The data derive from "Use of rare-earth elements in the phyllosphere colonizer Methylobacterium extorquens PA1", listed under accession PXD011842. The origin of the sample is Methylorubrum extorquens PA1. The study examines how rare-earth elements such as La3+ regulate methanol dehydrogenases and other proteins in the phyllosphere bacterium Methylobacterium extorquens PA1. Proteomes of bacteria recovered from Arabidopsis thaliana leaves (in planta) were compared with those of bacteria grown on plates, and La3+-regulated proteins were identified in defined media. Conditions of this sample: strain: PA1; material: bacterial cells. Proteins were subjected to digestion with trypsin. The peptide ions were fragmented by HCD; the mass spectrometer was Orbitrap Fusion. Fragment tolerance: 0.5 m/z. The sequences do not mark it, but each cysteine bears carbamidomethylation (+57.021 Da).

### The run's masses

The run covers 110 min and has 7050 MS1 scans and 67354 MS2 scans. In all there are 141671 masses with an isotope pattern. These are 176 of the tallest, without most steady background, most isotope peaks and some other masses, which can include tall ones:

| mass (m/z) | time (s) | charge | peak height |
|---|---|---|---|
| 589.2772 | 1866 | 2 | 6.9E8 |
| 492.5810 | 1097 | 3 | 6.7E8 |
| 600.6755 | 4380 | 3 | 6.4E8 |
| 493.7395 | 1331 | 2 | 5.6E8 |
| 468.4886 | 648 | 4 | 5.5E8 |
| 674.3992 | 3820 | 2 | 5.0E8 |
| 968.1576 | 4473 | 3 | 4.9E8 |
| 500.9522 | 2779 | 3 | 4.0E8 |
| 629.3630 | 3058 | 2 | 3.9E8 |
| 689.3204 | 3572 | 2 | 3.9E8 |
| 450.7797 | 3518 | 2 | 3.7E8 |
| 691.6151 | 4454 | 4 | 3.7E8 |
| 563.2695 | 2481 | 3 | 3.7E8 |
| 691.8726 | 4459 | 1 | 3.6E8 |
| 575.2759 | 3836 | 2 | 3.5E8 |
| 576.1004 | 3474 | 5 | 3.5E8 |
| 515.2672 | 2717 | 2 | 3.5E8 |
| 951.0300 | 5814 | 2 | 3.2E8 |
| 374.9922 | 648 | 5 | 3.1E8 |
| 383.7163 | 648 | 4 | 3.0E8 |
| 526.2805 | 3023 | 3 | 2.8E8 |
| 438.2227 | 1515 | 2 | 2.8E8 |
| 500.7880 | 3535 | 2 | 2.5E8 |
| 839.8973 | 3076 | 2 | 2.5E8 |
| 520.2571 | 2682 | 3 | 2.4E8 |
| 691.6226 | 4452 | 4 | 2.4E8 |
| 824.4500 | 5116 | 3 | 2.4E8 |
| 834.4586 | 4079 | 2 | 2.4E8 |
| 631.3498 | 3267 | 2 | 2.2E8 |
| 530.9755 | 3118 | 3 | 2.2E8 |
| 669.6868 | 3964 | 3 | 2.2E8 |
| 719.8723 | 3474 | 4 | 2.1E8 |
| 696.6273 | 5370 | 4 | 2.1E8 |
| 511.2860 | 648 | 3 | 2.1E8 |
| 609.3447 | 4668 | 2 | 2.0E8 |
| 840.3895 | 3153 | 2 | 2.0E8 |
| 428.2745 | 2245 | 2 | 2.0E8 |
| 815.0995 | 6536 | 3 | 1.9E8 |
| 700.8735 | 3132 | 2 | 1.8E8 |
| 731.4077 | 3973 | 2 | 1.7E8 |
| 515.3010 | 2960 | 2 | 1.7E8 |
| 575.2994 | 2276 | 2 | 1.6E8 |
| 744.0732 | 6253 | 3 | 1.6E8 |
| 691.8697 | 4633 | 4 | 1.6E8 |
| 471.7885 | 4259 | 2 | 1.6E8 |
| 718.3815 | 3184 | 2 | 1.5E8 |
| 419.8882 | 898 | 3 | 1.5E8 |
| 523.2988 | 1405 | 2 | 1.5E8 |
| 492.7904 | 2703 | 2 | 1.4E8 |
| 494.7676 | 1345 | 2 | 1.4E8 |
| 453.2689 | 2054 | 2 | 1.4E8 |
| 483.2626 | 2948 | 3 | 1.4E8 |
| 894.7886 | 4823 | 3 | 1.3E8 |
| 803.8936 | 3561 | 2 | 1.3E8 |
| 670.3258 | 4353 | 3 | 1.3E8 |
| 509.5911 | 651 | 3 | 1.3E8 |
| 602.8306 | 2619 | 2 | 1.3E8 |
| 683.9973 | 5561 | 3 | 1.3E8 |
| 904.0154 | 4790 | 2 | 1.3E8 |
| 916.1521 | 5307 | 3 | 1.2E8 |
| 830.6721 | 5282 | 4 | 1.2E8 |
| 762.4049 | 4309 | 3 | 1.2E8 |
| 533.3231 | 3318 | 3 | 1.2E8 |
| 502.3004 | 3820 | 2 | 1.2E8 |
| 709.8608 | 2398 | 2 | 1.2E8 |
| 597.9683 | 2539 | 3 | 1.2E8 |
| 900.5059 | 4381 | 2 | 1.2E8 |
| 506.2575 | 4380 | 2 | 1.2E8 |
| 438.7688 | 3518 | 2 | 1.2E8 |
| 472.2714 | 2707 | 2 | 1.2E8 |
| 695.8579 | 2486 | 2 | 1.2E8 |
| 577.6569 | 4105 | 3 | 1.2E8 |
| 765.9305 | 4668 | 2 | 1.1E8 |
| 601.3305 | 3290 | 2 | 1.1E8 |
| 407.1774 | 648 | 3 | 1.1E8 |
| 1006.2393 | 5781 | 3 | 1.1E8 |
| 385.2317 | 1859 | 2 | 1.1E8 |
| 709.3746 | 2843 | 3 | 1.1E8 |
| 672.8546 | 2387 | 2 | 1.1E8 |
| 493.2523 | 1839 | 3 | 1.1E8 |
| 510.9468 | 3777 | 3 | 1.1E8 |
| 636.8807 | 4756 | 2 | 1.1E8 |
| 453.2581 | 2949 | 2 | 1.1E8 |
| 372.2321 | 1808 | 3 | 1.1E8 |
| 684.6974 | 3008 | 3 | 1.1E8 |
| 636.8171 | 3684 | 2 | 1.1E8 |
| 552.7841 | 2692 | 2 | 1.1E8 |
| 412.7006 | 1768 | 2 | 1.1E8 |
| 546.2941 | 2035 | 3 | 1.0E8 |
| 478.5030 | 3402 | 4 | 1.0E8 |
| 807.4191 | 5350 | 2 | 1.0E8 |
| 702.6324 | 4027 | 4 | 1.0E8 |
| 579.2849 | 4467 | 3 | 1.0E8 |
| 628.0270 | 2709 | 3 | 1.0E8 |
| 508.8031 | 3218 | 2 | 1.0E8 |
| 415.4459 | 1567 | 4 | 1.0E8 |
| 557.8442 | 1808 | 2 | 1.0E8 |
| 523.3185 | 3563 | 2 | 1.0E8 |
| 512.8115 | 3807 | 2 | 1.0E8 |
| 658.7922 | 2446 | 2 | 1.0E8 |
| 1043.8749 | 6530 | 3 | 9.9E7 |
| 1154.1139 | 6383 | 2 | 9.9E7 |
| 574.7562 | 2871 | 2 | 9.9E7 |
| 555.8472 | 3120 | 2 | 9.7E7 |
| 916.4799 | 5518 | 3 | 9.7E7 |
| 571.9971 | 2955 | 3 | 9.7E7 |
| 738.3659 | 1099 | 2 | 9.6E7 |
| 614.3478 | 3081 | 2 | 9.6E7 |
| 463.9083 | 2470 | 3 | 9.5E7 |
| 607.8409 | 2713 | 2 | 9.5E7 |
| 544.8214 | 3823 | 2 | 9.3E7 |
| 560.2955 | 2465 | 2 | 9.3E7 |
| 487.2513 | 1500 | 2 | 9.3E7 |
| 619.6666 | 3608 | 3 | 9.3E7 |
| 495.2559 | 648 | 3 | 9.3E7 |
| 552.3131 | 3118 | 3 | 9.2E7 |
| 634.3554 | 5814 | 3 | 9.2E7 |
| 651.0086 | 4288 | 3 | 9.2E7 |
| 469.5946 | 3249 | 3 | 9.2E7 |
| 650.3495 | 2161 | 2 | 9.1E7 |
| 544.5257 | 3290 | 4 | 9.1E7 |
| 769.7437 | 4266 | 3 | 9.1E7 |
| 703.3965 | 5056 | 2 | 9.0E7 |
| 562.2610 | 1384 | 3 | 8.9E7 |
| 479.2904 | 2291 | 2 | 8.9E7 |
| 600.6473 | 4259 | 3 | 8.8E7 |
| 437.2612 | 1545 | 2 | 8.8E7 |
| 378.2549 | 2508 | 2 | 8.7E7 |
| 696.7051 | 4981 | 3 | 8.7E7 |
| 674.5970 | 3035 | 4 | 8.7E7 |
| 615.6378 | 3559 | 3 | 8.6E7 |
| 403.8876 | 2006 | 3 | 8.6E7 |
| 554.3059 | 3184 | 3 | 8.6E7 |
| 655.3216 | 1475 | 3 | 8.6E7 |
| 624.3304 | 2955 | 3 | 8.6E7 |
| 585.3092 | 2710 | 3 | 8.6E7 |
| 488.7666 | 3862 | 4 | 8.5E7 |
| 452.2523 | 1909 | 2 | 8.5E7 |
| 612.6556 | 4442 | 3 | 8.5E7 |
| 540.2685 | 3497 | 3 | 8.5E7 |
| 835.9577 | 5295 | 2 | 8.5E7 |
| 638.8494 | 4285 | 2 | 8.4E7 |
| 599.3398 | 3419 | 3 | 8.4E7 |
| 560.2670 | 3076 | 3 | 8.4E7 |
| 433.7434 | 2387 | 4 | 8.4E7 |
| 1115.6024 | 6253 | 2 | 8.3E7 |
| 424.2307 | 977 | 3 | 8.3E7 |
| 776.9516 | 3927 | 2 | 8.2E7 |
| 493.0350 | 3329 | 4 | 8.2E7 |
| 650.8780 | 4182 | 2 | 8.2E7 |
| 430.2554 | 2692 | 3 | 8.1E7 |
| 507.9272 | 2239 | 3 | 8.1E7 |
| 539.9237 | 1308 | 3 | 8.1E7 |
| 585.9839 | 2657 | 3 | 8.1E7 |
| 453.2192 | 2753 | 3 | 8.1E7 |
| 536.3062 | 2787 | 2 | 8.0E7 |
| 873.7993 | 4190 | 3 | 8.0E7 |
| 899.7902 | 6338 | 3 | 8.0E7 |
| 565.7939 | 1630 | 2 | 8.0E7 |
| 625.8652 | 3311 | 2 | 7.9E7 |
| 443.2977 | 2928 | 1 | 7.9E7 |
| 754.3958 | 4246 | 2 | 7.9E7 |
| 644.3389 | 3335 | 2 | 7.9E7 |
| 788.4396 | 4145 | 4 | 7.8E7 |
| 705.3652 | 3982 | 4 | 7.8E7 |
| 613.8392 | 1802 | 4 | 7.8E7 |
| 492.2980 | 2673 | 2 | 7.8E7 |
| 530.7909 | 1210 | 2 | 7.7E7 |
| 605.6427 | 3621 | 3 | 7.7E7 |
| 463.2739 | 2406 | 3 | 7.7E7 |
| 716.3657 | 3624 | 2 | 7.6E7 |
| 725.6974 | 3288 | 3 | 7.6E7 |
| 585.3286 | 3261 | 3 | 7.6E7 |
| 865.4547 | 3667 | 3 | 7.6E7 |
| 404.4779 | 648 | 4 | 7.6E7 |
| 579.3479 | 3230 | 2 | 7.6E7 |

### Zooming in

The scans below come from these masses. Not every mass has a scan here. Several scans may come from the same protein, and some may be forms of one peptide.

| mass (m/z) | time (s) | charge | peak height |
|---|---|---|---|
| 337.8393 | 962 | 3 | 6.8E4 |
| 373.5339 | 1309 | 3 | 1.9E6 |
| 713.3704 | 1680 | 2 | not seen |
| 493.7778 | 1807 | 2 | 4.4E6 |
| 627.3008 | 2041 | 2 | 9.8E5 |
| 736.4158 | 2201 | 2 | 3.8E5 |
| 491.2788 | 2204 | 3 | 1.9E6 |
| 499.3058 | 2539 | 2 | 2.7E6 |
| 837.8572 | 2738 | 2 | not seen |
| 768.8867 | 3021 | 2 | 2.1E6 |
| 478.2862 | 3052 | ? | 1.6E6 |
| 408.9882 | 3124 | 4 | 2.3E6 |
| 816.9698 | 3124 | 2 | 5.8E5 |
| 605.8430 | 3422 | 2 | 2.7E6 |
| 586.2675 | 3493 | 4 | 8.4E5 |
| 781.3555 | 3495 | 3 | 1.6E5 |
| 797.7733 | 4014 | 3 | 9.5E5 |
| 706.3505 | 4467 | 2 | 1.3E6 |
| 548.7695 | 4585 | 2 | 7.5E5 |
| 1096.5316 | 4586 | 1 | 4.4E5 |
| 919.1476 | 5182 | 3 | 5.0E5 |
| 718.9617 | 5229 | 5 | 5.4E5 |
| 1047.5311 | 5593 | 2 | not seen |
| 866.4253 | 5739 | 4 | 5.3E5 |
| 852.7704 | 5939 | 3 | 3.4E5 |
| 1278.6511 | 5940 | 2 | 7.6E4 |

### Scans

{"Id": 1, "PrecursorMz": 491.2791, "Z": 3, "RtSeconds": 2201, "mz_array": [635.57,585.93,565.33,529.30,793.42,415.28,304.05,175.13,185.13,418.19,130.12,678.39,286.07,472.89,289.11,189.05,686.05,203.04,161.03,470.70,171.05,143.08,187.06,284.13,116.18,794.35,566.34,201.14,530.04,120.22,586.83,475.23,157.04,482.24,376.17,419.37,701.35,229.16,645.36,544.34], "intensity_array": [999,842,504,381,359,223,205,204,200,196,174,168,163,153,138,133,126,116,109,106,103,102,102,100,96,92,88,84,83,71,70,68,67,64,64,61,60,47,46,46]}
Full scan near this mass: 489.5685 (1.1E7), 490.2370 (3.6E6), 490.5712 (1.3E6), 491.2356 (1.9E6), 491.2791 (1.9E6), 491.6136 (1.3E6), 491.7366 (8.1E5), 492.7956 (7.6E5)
Top candidate: TTVLIDREGQIAR 99%
From: thioredoxin-dependent peroxiredoxin (KEC54_16610, A0AAX3W9H2, Methylorubrum extorquens)
What each peak is:
  157.04 y1-18
  175.13 y1
  185.13 b2-18
  203.04 b2
  229.16 y2-17
  284.13 b3-18
  415.28 b4 or y7^2+
  472.89 y8^2+
  529.30 y9^2+
  544.34 y5
  585.93 y10^2+
  635.57 y11^2+
  686.05 y12^2+

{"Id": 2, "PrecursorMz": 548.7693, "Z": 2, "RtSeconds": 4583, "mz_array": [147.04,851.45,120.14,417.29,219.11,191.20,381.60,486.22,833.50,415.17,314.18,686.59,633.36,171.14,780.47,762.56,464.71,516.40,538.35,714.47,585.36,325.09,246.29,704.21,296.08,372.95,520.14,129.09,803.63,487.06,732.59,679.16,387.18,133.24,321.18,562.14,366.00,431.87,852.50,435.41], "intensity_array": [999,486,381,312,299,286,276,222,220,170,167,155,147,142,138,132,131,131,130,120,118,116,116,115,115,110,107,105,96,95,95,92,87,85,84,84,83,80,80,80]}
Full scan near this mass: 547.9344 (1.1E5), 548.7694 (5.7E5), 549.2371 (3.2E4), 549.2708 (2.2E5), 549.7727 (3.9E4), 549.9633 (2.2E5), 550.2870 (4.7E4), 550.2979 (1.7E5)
Top candidate: FAFPTDTAVAG 99%
From: Glycine cleavage T protein (Aminomethyl transferase) (TK0001_1129, A0A2N9AK32, Methylorubrum extorquens)
What each peak is:
  129.09 y2-18
  147.04 y2
  191.20 a2
  219.11 b2
  246.29 y3
  366.00 b3
  435.41 a4
  679.16 b6
  780.47 b7
  833.50 b8-18
  851.45 b8
  852.50 b8 13C

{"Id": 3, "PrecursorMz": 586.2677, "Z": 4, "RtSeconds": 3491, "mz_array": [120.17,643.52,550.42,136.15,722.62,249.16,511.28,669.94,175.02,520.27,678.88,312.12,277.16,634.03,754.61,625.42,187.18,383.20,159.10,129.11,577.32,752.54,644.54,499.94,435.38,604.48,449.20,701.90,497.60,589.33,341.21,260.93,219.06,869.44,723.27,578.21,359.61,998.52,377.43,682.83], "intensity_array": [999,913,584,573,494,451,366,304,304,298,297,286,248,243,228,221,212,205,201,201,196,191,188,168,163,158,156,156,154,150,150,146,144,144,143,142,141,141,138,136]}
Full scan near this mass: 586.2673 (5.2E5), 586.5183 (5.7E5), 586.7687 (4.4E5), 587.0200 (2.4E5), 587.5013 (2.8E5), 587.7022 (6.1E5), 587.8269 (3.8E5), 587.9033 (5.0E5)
Top candidate: LYFAEGAFSADATEDAYHAHR 99%
From: Glycine cleavage T protein (Aminomethyl transferase) (TK0001_1129, A0A2N9AK32, Methylorubrum extorquens)
What each peak is:
  120.17 immonium F
  136.15 immonium Y
  175.02 y1
  249.16 a2
  260.93 y4^2+
  277.16 b2
  312.12 y2
  383.20 y3
  435.38 y7^2+
  499.94 y8^2+
  520.27 y4
  550.42 y9^2+
  643.52 y11^2+
  669.94 y12-18^2+
  678.88 y12^2+
  722.62 y13^2+
  752.54 b7
  754.61 y6
  869.44 y7
  998.52 y8

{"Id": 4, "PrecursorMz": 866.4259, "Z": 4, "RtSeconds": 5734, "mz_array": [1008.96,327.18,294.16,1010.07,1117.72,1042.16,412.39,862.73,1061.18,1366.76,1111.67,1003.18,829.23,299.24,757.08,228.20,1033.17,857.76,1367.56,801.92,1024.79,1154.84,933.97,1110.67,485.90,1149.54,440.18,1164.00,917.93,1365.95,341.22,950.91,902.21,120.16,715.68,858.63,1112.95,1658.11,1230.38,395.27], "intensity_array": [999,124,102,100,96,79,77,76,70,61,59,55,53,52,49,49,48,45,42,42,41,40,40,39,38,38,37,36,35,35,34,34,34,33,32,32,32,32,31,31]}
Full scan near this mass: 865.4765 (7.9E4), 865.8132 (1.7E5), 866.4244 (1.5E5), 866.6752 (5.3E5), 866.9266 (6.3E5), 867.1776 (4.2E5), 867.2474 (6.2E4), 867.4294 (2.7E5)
Top candidate: IGLGVPEGGRDFAFGDAFPHEALMDQLGGVDFK 60%
From: Glycine cleavage T protein (Aminomethyl transferase) (TK0001_1129, A0A2N9AK32, Methylorubrum extorquens), if the peptide is right
What each peak is:
  120.16 immonium F
  294.16 y2
  341.22 b4
  440.18 b5
  1008.96 y28^3+

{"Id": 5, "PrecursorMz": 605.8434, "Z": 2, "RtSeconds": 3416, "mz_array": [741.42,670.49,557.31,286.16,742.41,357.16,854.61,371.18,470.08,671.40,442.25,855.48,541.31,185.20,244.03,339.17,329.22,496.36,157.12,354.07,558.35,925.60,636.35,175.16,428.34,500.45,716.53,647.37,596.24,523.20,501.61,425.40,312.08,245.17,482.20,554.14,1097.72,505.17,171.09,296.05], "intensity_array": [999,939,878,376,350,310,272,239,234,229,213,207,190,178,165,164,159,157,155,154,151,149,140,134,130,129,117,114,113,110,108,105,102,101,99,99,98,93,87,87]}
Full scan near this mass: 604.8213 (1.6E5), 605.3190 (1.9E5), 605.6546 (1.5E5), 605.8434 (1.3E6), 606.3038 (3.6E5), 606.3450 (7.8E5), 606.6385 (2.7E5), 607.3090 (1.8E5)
Top candidate: LGDALAIGEPVR 99%
From: Glycine cleavage T protein (Aminomethyl transferase) (TK0001_1129, A0A2N9AK32, Methylorubrum extorquens)
What each peak is:
  157.12 y1-18
  171.09 b2
  175.16 y1
  286.16 b3
  329.22 a4
  339.17 b4-18
  357.16 b4
  371.18 y3 or y7^2+
  442.25 a5
  482.20 y4-18
  500.45 y4
  523.20 b6-18
  541.31 b6
  557.31 y5
  558.35 y5 13C
  636.35 b7-18
  670.49 y6
  671.40 y6 13C
  741.42 y7
  742.41 y7 13C
  854.61 y8
  925.60 y9
  1097.72 y11

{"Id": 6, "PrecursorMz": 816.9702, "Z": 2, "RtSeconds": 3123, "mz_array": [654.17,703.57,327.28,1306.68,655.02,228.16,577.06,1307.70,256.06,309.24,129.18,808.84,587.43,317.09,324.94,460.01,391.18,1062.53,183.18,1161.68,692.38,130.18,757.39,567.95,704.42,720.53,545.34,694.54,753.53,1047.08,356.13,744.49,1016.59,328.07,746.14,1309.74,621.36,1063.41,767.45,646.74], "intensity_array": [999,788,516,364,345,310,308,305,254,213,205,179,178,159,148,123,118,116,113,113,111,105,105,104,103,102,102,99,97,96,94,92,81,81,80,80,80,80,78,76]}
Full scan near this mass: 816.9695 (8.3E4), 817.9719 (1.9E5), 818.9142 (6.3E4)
Top candidate: VKVPGHVEEVLEAVK 90%
From: thioredoxin-dependent peroxiredoxin (KEC54_16610, A0AAX3W9H2, Methylorubrum extorquens)
What each peak is:
  129.18 y1-18
  228.16 b2
  309.24 b3-18
  317.09 y3
  327.28 b3
  567.95 y10-18^2+
  577.06 y10^2+
  654.17 y12^2+
  694.54 b13^2+ or y13-18^2+
  703.57 y13^2+
  767.45 y14^2+
  1306.68 y12
  1307.70 y12 13C

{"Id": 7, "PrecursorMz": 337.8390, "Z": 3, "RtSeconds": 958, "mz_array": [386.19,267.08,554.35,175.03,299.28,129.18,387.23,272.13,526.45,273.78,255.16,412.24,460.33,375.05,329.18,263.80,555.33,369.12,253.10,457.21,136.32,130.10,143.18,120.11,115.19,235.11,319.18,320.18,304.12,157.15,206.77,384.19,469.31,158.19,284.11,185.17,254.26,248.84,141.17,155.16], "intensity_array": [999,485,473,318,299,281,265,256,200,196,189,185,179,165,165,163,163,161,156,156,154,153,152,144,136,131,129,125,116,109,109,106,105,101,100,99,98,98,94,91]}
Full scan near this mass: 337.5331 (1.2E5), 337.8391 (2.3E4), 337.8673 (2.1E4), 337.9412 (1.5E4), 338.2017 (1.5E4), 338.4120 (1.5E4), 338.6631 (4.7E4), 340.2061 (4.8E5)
Top candidate: no peptide assigned

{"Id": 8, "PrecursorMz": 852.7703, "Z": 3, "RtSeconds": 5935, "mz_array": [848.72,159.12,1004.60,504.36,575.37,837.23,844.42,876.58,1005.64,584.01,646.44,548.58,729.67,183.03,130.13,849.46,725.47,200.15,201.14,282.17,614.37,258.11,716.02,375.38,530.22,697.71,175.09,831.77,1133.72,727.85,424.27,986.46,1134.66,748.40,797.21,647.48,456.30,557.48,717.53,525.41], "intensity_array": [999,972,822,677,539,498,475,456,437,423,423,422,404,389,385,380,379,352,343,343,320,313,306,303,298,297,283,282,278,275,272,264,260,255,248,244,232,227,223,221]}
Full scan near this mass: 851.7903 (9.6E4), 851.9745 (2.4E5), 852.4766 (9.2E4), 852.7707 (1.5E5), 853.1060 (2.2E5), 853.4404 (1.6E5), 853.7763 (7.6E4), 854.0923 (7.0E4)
Top candidate: VTVAADPTLGVAAAWEGAETAAETVR 90%
From: Glycine cleavage T protein (Aminomethyl transferase) (TK0001_1129, A0A2N9AK32, Methylorubrum extorquens)
What each peak is:
  159.12 immonium W
  175.09 y1
  375.38 y3
  424.27 b5-18
  504.36 y4
  557.48 b6 or y5-18
  575.37 y5
  584.01 b13^2+
  646.44 y6
  876.58 y8
  1004.60 y10
  1005.64 y10 13C

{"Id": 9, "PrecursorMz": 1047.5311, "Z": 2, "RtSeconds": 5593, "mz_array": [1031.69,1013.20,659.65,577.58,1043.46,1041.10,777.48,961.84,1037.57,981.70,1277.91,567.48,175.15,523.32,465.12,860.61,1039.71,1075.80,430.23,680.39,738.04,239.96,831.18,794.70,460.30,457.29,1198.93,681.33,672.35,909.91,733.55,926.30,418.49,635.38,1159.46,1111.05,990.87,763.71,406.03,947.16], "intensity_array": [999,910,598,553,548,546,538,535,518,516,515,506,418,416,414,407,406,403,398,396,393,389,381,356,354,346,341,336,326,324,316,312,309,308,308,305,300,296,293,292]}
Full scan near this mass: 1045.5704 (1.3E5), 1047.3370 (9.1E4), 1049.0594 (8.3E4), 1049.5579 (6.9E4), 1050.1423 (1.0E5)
Top candidate: not identified

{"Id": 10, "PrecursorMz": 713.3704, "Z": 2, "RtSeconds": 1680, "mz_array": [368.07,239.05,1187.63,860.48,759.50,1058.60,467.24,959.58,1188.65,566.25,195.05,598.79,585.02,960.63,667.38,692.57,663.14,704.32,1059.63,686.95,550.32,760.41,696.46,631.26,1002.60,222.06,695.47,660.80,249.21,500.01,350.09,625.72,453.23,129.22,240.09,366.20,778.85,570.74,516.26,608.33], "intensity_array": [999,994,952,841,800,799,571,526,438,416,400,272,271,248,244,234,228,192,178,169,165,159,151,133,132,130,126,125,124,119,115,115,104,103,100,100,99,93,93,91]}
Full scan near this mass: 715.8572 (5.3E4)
Top candidate: THEVVTPTSGLER 99%
From: Cold-shock protein (BK022_25445, A0A1S1NZY6, Methylorubrum extorquens)
What each peak is:
  222.06 b2-17
  239.05 b2
  350.09 b3-18
  368.07 b3
  467.24 b4
  566.25 b5
  663.14 y12^2+
  667.38 b6
  704.32 p-18^2+
  759.50 y7
  760.41 y7 13C
  860.48 y8
  959.58 y9
  960.63 y9 13C
  1058.60 y10
  1059.63 y10 13C
  1187.63 y11
  1188.65 y11 13C

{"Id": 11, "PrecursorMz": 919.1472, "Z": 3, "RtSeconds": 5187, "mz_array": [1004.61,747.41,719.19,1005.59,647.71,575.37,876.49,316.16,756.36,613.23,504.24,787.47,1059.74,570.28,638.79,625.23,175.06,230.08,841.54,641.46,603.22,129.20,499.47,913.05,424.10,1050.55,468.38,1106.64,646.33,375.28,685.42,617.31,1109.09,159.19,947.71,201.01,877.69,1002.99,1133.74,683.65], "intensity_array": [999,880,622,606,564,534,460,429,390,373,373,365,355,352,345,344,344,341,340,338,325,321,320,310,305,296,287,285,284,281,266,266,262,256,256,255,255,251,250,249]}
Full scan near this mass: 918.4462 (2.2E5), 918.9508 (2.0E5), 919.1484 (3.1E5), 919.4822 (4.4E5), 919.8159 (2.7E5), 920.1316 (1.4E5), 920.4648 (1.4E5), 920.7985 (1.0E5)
Against scan 8, this peptide measures about 199.13 Da heavier. Shared peaks include scan 8's y1, y3, y4, y5, y6, y8 and y10. Moved by the same mass, divided by the ion's charge: scan 8's b13^2+ to 683.65 (b15^2+ here).
Top candidate: AKVTVAADPTLGVAAAWEGAETAAETVR 99%
From: Glycine cleavage T protein (Aminomethyl transferase) (TK0001_1129, A0A2N9AK32, Methylorubrum extorquens)
What each peak is:
  159.19 immonium W
  175.06 y1
  201.01 b4^2+
  375.28 y3
  499.47 b5
  504.24 y4
  570.28 b6
  575.37 y5
  641.46 b7
  646.33 y6
  647.71 b14^2+
  683.65 b15^2+
  719.19 b16^2+
  747.41 y7
  756.36 b8
  876.49 y8
  947.71 y9
  1004.61 y10
  1005.59 y10 13C
  1050.55 b11-17
  1106.64 b12-18
  1133.74 y11

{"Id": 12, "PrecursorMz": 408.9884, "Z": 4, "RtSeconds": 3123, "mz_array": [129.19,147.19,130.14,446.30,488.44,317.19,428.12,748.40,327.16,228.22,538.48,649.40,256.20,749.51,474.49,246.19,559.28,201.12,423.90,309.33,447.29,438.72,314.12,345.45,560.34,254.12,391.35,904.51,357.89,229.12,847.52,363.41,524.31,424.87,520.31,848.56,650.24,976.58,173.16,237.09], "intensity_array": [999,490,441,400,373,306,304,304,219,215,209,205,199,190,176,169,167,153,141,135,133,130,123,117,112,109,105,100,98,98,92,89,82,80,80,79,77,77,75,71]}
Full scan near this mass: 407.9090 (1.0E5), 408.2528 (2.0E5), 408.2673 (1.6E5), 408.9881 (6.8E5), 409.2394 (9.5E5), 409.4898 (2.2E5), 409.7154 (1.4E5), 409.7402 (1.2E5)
Same neutral mass as scan 6, in a different charge state and at about the same time. Recurring here: that scan's b2, b3 and y3.
Top candidate: VKVPGHVEEVLEAVK 99%
From: thioredoxin-dependent peroxiredoxin (KEC54_16610, A0AAX3W9H2, Methylorubrum extorquens)
What each peak is:
  129.19 y1-18
  147.19 y1
  228.22 b2
  246.19 y2
  317.19 y3
  327.16 b3
  423.90 b8^2+
  446.30 y4
  447.29 y4 13C
  488.44 b9^2+
  559.28 y5

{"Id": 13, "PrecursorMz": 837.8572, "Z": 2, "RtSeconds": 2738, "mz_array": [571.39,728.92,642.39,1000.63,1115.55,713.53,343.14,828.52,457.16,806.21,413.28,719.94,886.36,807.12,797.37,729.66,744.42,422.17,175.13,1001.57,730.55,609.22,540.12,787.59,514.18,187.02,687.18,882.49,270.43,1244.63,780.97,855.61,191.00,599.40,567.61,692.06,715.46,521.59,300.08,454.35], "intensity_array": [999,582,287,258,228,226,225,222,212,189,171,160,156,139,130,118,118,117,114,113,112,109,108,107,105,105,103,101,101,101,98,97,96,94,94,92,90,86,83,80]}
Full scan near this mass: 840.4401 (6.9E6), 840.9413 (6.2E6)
Top candidate: FAPDEDGDDAAPMPAR 99%
From: histidine kinase (TK0001_3326, A0A2N9ARG5, Methylorubrum extorquens)
What each peak is:
  175.13 y1
  191.00 a2
  343.14 y3
  413.28 b4-18
  571.39 y5
  642.39 y6
  713.53 y7
  728.92 y14^2+
  828.52 y8
  1000.63 y10
  1001.57 y10 13C
  1115.55 y11
  1244.63 y12

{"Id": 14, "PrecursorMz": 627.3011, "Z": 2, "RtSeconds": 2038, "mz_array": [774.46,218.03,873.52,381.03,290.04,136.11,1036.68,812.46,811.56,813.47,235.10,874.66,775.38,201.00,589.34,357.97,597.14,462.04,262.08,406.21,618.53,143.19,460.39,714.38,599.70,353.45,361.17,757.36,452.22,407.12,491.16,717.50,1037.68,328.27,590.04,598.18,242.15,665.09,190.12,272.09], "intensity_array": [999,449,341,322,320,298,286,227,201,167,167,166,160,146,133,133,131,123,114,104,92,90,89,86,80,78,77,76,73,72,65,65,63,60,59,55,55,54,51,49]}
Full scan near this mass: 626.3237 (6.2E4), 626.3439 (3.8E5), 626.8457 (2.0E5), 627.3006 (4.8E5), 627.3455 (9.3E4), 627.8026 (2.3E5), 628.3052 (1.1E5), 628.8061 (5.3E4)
Top candidate: GCYVGQEVVSR 99%
From: Glycine cleavage T protein (Aminomethyl transferase) (TK0001_1129, A0A2N9AK32, Methylorubrum extorquens)
What each peak is:
  136.11 immonium Y
  190.12 a2
  218.03 b2
  262.08 y2
  361.17 y3
  381.03 b3
  452.22 a4
  460.39 y4
  462.04 b4-18
  589.34 y5
  590.04 y10-18^2+
  618.53 p-18^2+
  665.09 b6
  717.50 y6
  757.36 y7-17
  774.46 y7
  775.38 y7 13C
  873.52 y8
  874.66 y8 13C
  1036.68 y9
  1037.68 y9 13C

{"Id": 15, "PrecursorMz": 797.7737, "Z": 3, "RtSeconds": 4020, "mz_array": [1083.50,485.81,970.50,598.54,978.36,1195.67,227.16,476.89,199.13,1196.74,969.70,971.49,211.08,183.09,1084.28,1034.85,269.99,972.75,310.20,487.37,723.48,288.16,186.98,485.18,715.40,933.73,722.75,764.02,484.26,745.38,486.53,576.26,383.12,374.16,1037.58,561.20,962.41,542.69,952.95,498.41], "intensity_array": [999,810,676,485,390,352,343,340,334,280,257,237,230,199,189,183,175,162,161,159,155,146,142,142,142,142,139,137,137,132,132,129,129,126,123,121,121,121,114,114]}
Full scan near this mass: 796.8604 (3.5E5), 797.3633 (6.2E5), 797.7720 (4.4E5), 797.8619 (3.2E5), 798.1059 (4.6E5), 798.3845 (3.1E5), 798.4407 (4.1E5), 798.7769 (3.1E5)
Top candidate: ILPIVYRDGPAPEPGTEVIAGAR 90%
From: Glycine cleavage T protein (Aminomethyl transferase) (TK0001_1129, A0A2N9AK32, Methylorubrum extorquens)
What each peak is:
  199.13 a2
  227.16 b2
  374.16 y4
  485.81 b8^2+ or y10^2+
  487.37 y5
  598.54 b11^2+
  715.40 y7
  722.75 y21^3+
  952.95 b18^2+
  970.50 y10
  971.49 y10 13C
  978.36 y19^2+
  1034.85 y20^2+
  1083.50 y21^2+
  1195.67 b11
  1196.74 b11 13C

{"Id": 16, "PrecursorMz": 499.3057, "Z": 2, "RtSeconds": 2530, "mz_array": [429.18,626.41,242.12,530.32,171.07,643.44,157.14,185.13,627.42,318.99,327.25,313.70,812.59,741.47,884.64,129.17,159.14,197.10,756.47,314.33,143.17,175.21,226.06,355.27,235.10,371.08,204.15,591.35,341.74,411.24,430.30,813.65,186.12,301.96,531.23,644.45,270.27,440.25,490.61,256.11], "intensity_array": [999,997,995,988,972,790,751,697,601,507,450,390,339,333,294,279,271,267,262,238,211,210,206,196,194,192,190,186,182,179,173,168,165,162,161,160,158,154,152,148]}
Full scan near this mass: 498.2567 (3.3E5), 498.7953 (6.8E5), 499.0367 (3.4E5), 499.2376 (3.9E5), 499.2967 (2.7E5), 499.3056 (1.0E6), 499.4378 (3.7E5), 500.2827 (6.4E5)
Top candidate: LGALLTPQGK 99%
From: Glycine cleavage T protein (Aminomethyl transferase) (TK0001_1129, A0A2N9AK32, Methylorubrum extorquens)
What each peak is:
  129.17 y1-18
  143.17 a2
  171.07 b2
  204.15 y2
  242.12 b3
  327.25 a4
  355.27 b4
  411.24 y4-18
  429.18 y4
  430.30 y4 13C
  490.61 p-18^2+
  530.32 y5
  531.23 y5 13C
  643.44 y6
  644.45 y6 13C
  756.47 y7
  884.64 y9

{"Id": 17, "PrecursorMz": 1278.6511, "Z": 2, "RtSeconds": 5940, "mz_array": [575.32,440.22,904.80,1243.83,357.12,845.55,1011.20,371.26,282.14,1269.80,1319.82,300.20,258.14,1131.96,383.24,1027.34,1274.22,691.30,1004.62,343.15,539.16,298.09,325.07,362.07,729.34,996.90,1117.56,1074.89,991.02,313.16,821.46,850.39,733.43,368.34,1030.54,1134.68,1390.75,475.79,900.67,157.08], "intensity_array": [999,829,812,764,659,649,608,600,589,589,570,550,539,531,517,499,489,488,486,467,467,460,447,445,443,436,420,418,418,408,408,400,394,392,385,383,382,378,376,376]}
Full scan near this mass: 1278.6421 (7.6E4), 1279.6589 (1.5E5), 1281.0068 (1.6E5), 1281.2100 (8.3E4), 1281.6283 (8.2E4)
Compared with scan 11, this peptide measures about 199.13 Da lighter. The peaks in common include that scan's y5 and y10. Shifted by that mass: scan 11's b5 to 300.20 (b3 here), b6 to 371.26 (b4 here).
Top candidate: VTVAADPTLGVAAAWEGAETAAETVR 60%
From: Glycine cleavage T protein (Aminomethyl transferase) (TK0001_1129, A0A2N9AK32, Methylorubrum extorquens), if the peptide is right
What each peak is:
  157.08 y1-18
  282.14 b3-18
  300.20 b3
  371.26 b4
  575.32 y5
  1004.62 y10
  1269.80 p-18^2+
  1390.75 y13

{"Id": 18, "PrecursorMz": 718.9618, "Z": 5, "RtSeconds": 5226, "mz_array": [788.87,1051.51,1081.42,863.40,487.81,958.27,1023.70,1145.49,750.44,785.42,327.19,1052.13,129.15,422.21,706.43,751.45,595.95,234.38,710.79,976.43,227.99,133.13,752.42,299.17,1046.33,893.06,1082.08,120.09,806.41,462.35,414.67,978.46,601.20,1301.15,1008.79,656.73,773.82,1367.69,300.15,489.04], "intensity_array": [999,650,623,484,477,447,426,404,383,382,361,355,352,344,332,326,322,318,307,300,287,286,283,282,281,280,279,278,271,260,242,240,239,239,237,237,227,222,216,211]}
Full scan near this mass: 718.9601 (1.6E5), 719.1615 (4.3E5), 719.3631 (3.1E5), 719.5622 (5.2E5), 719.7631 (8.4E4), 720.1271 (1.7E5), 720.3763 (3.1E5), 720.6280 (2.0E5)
Top candidate: IGLGVPEGGRDFAFGDAFPHEALMDQLGGVDFKK 60%
From: Glycine cleavage T protein (Aminomethyl transferase) (TK0001_1129, A0A2N9AK32, Methylorubrum extorquens), if the peptide is right
What each peak is:
  120.09 immonium F
  129.15 y1-18
  422.21 y3
  750.44 y7
  785.42 b23^3+
  863.40 y8
  893.06 y16^2+
  1051.51 b11

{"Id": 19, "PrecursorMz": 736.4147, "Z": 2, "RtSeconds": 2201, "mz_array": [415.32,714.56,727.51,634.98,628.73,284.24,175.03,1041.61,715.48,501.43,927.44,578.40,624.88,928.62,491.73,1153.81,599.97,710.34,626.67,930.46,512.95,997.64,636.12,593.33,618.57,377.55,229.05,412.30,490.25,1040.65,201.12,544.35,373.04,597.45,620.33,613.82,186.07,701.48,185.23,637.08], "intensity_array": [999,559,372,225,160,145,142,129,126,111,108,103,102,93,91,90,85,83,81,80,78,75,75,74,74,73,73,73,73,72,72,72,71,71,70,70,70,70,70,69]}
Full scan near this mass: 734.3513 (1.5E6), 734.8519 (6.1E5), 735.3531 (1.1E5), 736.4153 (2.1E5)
Top candidate: TTVLIDREGQIAR 90%
From: thioredoxin-dependent peroxiredoxin (KEC54_16610, A0AAX3W9H2, Methylorubrum extorquens)
What each peak is:
  175.03 y1 or a2
  185.23 b2-18
  229.05 y2-17
  284.24 b3-18
  415.32 b4
  544.35 y5
  626.67 y11-18^2+
  727.51 p-18^2+
  927.44 y8-17
  1040.65 y9-17
  1153.81 y10-17

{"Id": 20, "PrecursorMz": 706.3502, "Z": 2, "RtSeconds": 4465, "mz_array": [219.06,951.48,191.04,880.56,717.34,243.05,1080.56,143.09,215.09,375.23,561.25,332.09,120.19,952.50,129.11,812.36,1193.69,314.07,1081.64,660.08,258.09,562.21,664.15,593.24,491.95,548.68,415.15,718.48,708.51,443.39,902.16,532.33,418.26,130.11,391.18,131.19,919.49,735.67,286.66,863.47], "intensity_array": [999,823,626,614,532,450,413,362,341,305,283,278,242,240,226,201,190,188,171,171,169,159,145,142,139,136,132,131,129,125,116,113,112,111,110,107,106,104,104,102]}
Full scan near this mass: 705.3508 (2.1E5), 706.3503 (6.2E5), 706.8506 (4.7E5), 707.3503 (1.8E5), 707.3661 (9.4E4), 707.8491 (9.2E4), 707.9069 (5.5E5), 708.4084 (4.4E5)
Top candidate: SMLEAYGVWVEK 99%
From: thioredoxin-dependent peroxiredoxin (KEC54_16610, A0AAX3W9H2, Methylorubrum extorquens)
What each peak is:
  129.11 y1-18
  191.04 a2
  219.06 b2
  258.09 y2-18
  314.07 b3-18
  332.09 b3
  375.23 y3
  532.33 b5
  561.25 y4
  717.34 y6
  718.48 y6 13C
  863.47 y7-17
  880.56 y7
  951.48 y8
  952.50 y8 13C
  1080.56 y9
  1081.64 y9 13C
  1193.69 y10

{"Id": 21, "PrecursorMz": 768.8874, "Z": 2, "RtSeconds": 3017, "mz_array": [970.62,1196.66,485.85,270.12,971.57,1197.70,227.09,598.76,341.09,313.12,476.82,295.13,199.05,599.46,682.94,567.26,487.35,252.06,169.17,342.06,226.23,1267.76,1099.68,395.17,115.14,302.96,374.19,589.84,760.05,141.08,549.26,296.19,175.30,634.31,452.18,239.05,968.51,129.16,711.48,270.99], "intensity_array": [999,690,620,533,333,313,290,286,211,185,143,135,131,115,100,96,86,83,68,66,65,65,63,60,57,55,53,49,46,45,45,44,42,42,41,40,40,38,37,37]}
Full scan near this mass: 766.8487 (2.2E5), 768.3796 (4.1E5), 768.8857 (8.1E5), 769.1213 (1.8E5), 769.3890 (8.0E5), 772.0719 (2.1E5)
Relative to scan 15, this peptide measures about 854.54 Da lighter. Shared peaks include scan 15's y4, y5 and y10. Shifted by that mass: scan 15's b11 to 341.09 (b4 here).
Top candidate: DGPAPEPGTEVIAGAR 99%
From: Glycine cleavage T protein (Aminomethyl transferase) (TK0001_1129, A0A2N9AK32, Methylorubrum extorquens)
What each peak is:
  175.30 y1
  252.06 b3-18
  270.12 b3
  313.12 a4
  341.09 b4
  374.19 y4
  476.82 y10-18^2+
  485.85 y10^2+
  487.35 y5
  549.26 b6-18
  567.26 b6
  589.84 y12-18^2+
  598.76 y12^2+
  634.31 y13^2+
  682.94 y14^2+
  711.48 y15^2+
  760.05 p-18^2+
  970.62 y10
  971.57 y10 13C
  1099.68 y11
  1196.66 y12
  1197.70 y12 13C
  1267.76 y13

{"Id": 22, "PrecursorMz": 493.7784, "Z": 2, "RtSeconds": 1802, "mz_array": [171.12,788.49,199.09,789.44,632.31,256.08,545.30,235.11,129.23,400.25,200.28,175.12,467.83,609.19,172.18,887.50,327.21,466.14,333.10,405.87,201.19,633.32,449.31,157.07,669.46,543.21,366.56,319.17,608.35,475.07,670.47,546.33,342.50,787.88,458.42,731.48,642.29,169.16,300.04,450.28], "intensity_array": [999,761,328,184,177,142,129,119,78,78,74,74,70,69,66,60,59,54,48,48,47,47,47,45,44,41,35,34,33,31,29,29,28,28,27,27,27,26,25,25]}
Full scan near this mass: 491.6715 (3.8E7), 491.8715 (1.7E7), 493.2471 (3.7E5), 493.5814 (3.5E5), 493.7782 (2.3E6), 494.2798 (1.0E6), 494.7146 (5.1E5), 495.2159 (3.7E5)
Top candidate: VVGVSPDSVK 99%
From: thioredoxin-dependent peroxiredoxin (KEC54_16610, A0AAX3W9H2, Methylorubrum extorquens)
What each peak is:
  171.12 a2
  199.09 b2
  256.08 b3
  327.21 a4
  333.10 y3
  545.30 y5
  546.33 y5 13C
  632.31 y6
  633.32 y6 13C
  731.48 y7
  788.49 y8
  789.44 y8 13C
  887.50 y9

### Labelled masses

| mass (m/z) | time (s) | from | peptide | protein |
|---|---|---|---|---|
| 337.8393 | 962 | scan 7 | unassigned | - |
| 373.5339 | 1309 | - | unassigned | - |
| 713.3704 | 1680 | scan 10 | THEVVTPTSGLER | Cold-shock protein (A0A1S1NZY6) |
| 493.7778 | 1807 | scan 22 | VVGVSPDSVK | thioredoxin-dependent peroxiredoxin (A0AAX3W9H2) |
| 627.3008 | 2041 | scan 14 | GCYVGQEVVSR | Glycine cleavage T protein (Aminomethyl transferase) (A0A2N9AK32) |
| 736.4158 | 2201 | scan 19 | TTVLIDREGQIAR | thioredoxin-dependent peroxiredoxin (A0AAX3W9H2) |
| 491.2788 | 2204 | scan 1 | TTVLIDREGQIAR | thioredoxin-dependent peroxiredoxin (A0AAX3W9H2) |
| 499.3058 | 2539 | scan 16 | LGALLTPQGK | Glycine cleavage T protein (Aminomethyl transferase) (A0A2N9AK32) |
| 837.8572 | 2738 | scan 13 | FAPDEDGDDAAPMPAR | histidine kinase (A0A2N9ARG5) |
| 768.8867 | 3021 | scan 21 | DGPAPEPGTEVIAGAR | Glycine cleavage T protein (Aminomethyl transferase) (A0A2N9AK32) |
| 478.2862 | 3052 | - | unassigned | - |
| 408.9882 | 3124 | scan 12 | VKVPGHVEEVLEAVK | thioredoxin-dependent peroxiredoxin (A0AAX3W9H2) |
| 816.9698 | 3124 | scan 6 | VKVPGHVEEVLEAVK | thioredoxin-dependent peroxiredoxin (A0AAX3W9H2) |
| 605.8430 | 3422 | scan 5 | LGDALAIGEPVR | Glycine cleavage T protein (Aminomethyl transferase) (A0A2N9AK32) |
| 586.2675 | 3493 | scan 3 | LYFAEGAFSADATEDAYHAHR | Glycine cleavage T protein (Aminomethyl transferase) (A0A2N9AK32) |
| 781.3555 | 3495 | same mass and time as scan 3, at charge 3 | LYFAEGAFSADATEDAYHAHR | Glycine cleavage T protein (Aminomethyl transferase) (A0A2N9AK32) |
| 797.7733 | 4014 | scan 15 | ILPIVYRDGPAPEPGTEVIAGAR | Glycine cleavage T protein (Aminomethyl transferase) (A0A2N9AK32) |
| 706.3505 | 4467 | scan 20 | SMLEAYGVWVEK | thioredoxin-dependent peroxiredoxin (A0AAX3W9H2) |
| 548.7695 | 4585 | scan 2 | FAFPTDTAVAG | Glycine cleavage T protein (Aminomethyl transferase) (A0A2N9AK32) |
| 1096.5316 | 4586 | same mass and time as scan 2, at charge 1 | FAFPTDTAVAG | Glycine cleavage T protein (Aminomethyl transferase) (A0A2N9AK32) |
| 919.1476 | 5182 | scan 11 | AKVTVAADPTLGVAAAWEGAETAAETVR | Glycine cleavage T protein (Aminomethyl transferase) (A0A2N9AK32) |
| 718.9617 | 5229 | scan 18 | IGLGVPEGGRDFAFGDAFPHEALMDQLGGVDFKK (uncertain) | Glycine cleavage T protein (Aminomethyl transferase) (A0A2N9AK32), if the peptide is right |
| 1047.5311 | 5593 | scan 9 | unassigned | - |
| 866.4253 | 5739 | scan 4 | IGLGVPEGGRDFAFGDAFPHEALMDQLGGVDFK (uncertain) | Glycine cleavage T protein (Aminomethyl transferase) (A0A2N9AK32), if the peptide is right |
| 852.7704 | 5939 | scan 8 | VTVAADPTLGVAAAWEGAETAAETVR | Glycine cleavage T protein (Aminomethyl transferase) (A0A2N9AK32) |
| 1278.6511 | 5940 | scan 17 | VTVAADPTLGVAAAWEGAETAAETVR (uncertain) | Glycine cleavage T protein (Aminomethyl transferase) (A0A2N9AK32), if the peptide is right |

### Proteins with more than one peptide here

- Scans 1, 6, 12, 19, 20 and 22: 4 peptides of thioredoxin-dependent peroxiredoxin (KEC54_16610, A0AAX3W9H2, Methylorubrum extorquens). These scans cover residues 66-75, 97-108, 121-133 and 138-152 of its 155 residues.
- Scans 2, 3, 5, 8, 11, 14, 15, 16 and 21: 9 peptides of Glycine cleavage T protein (Aminomethyl transferase) (TK0001_1129, A0A2N9AK32, Methylorubrum extorquens). These scans cover residues 41-50, 87-114, 127-147, 182-192, 203-225, 247-258 and 274-284 of its 284 residues. Scans 4, 17 and 18 may belong here too.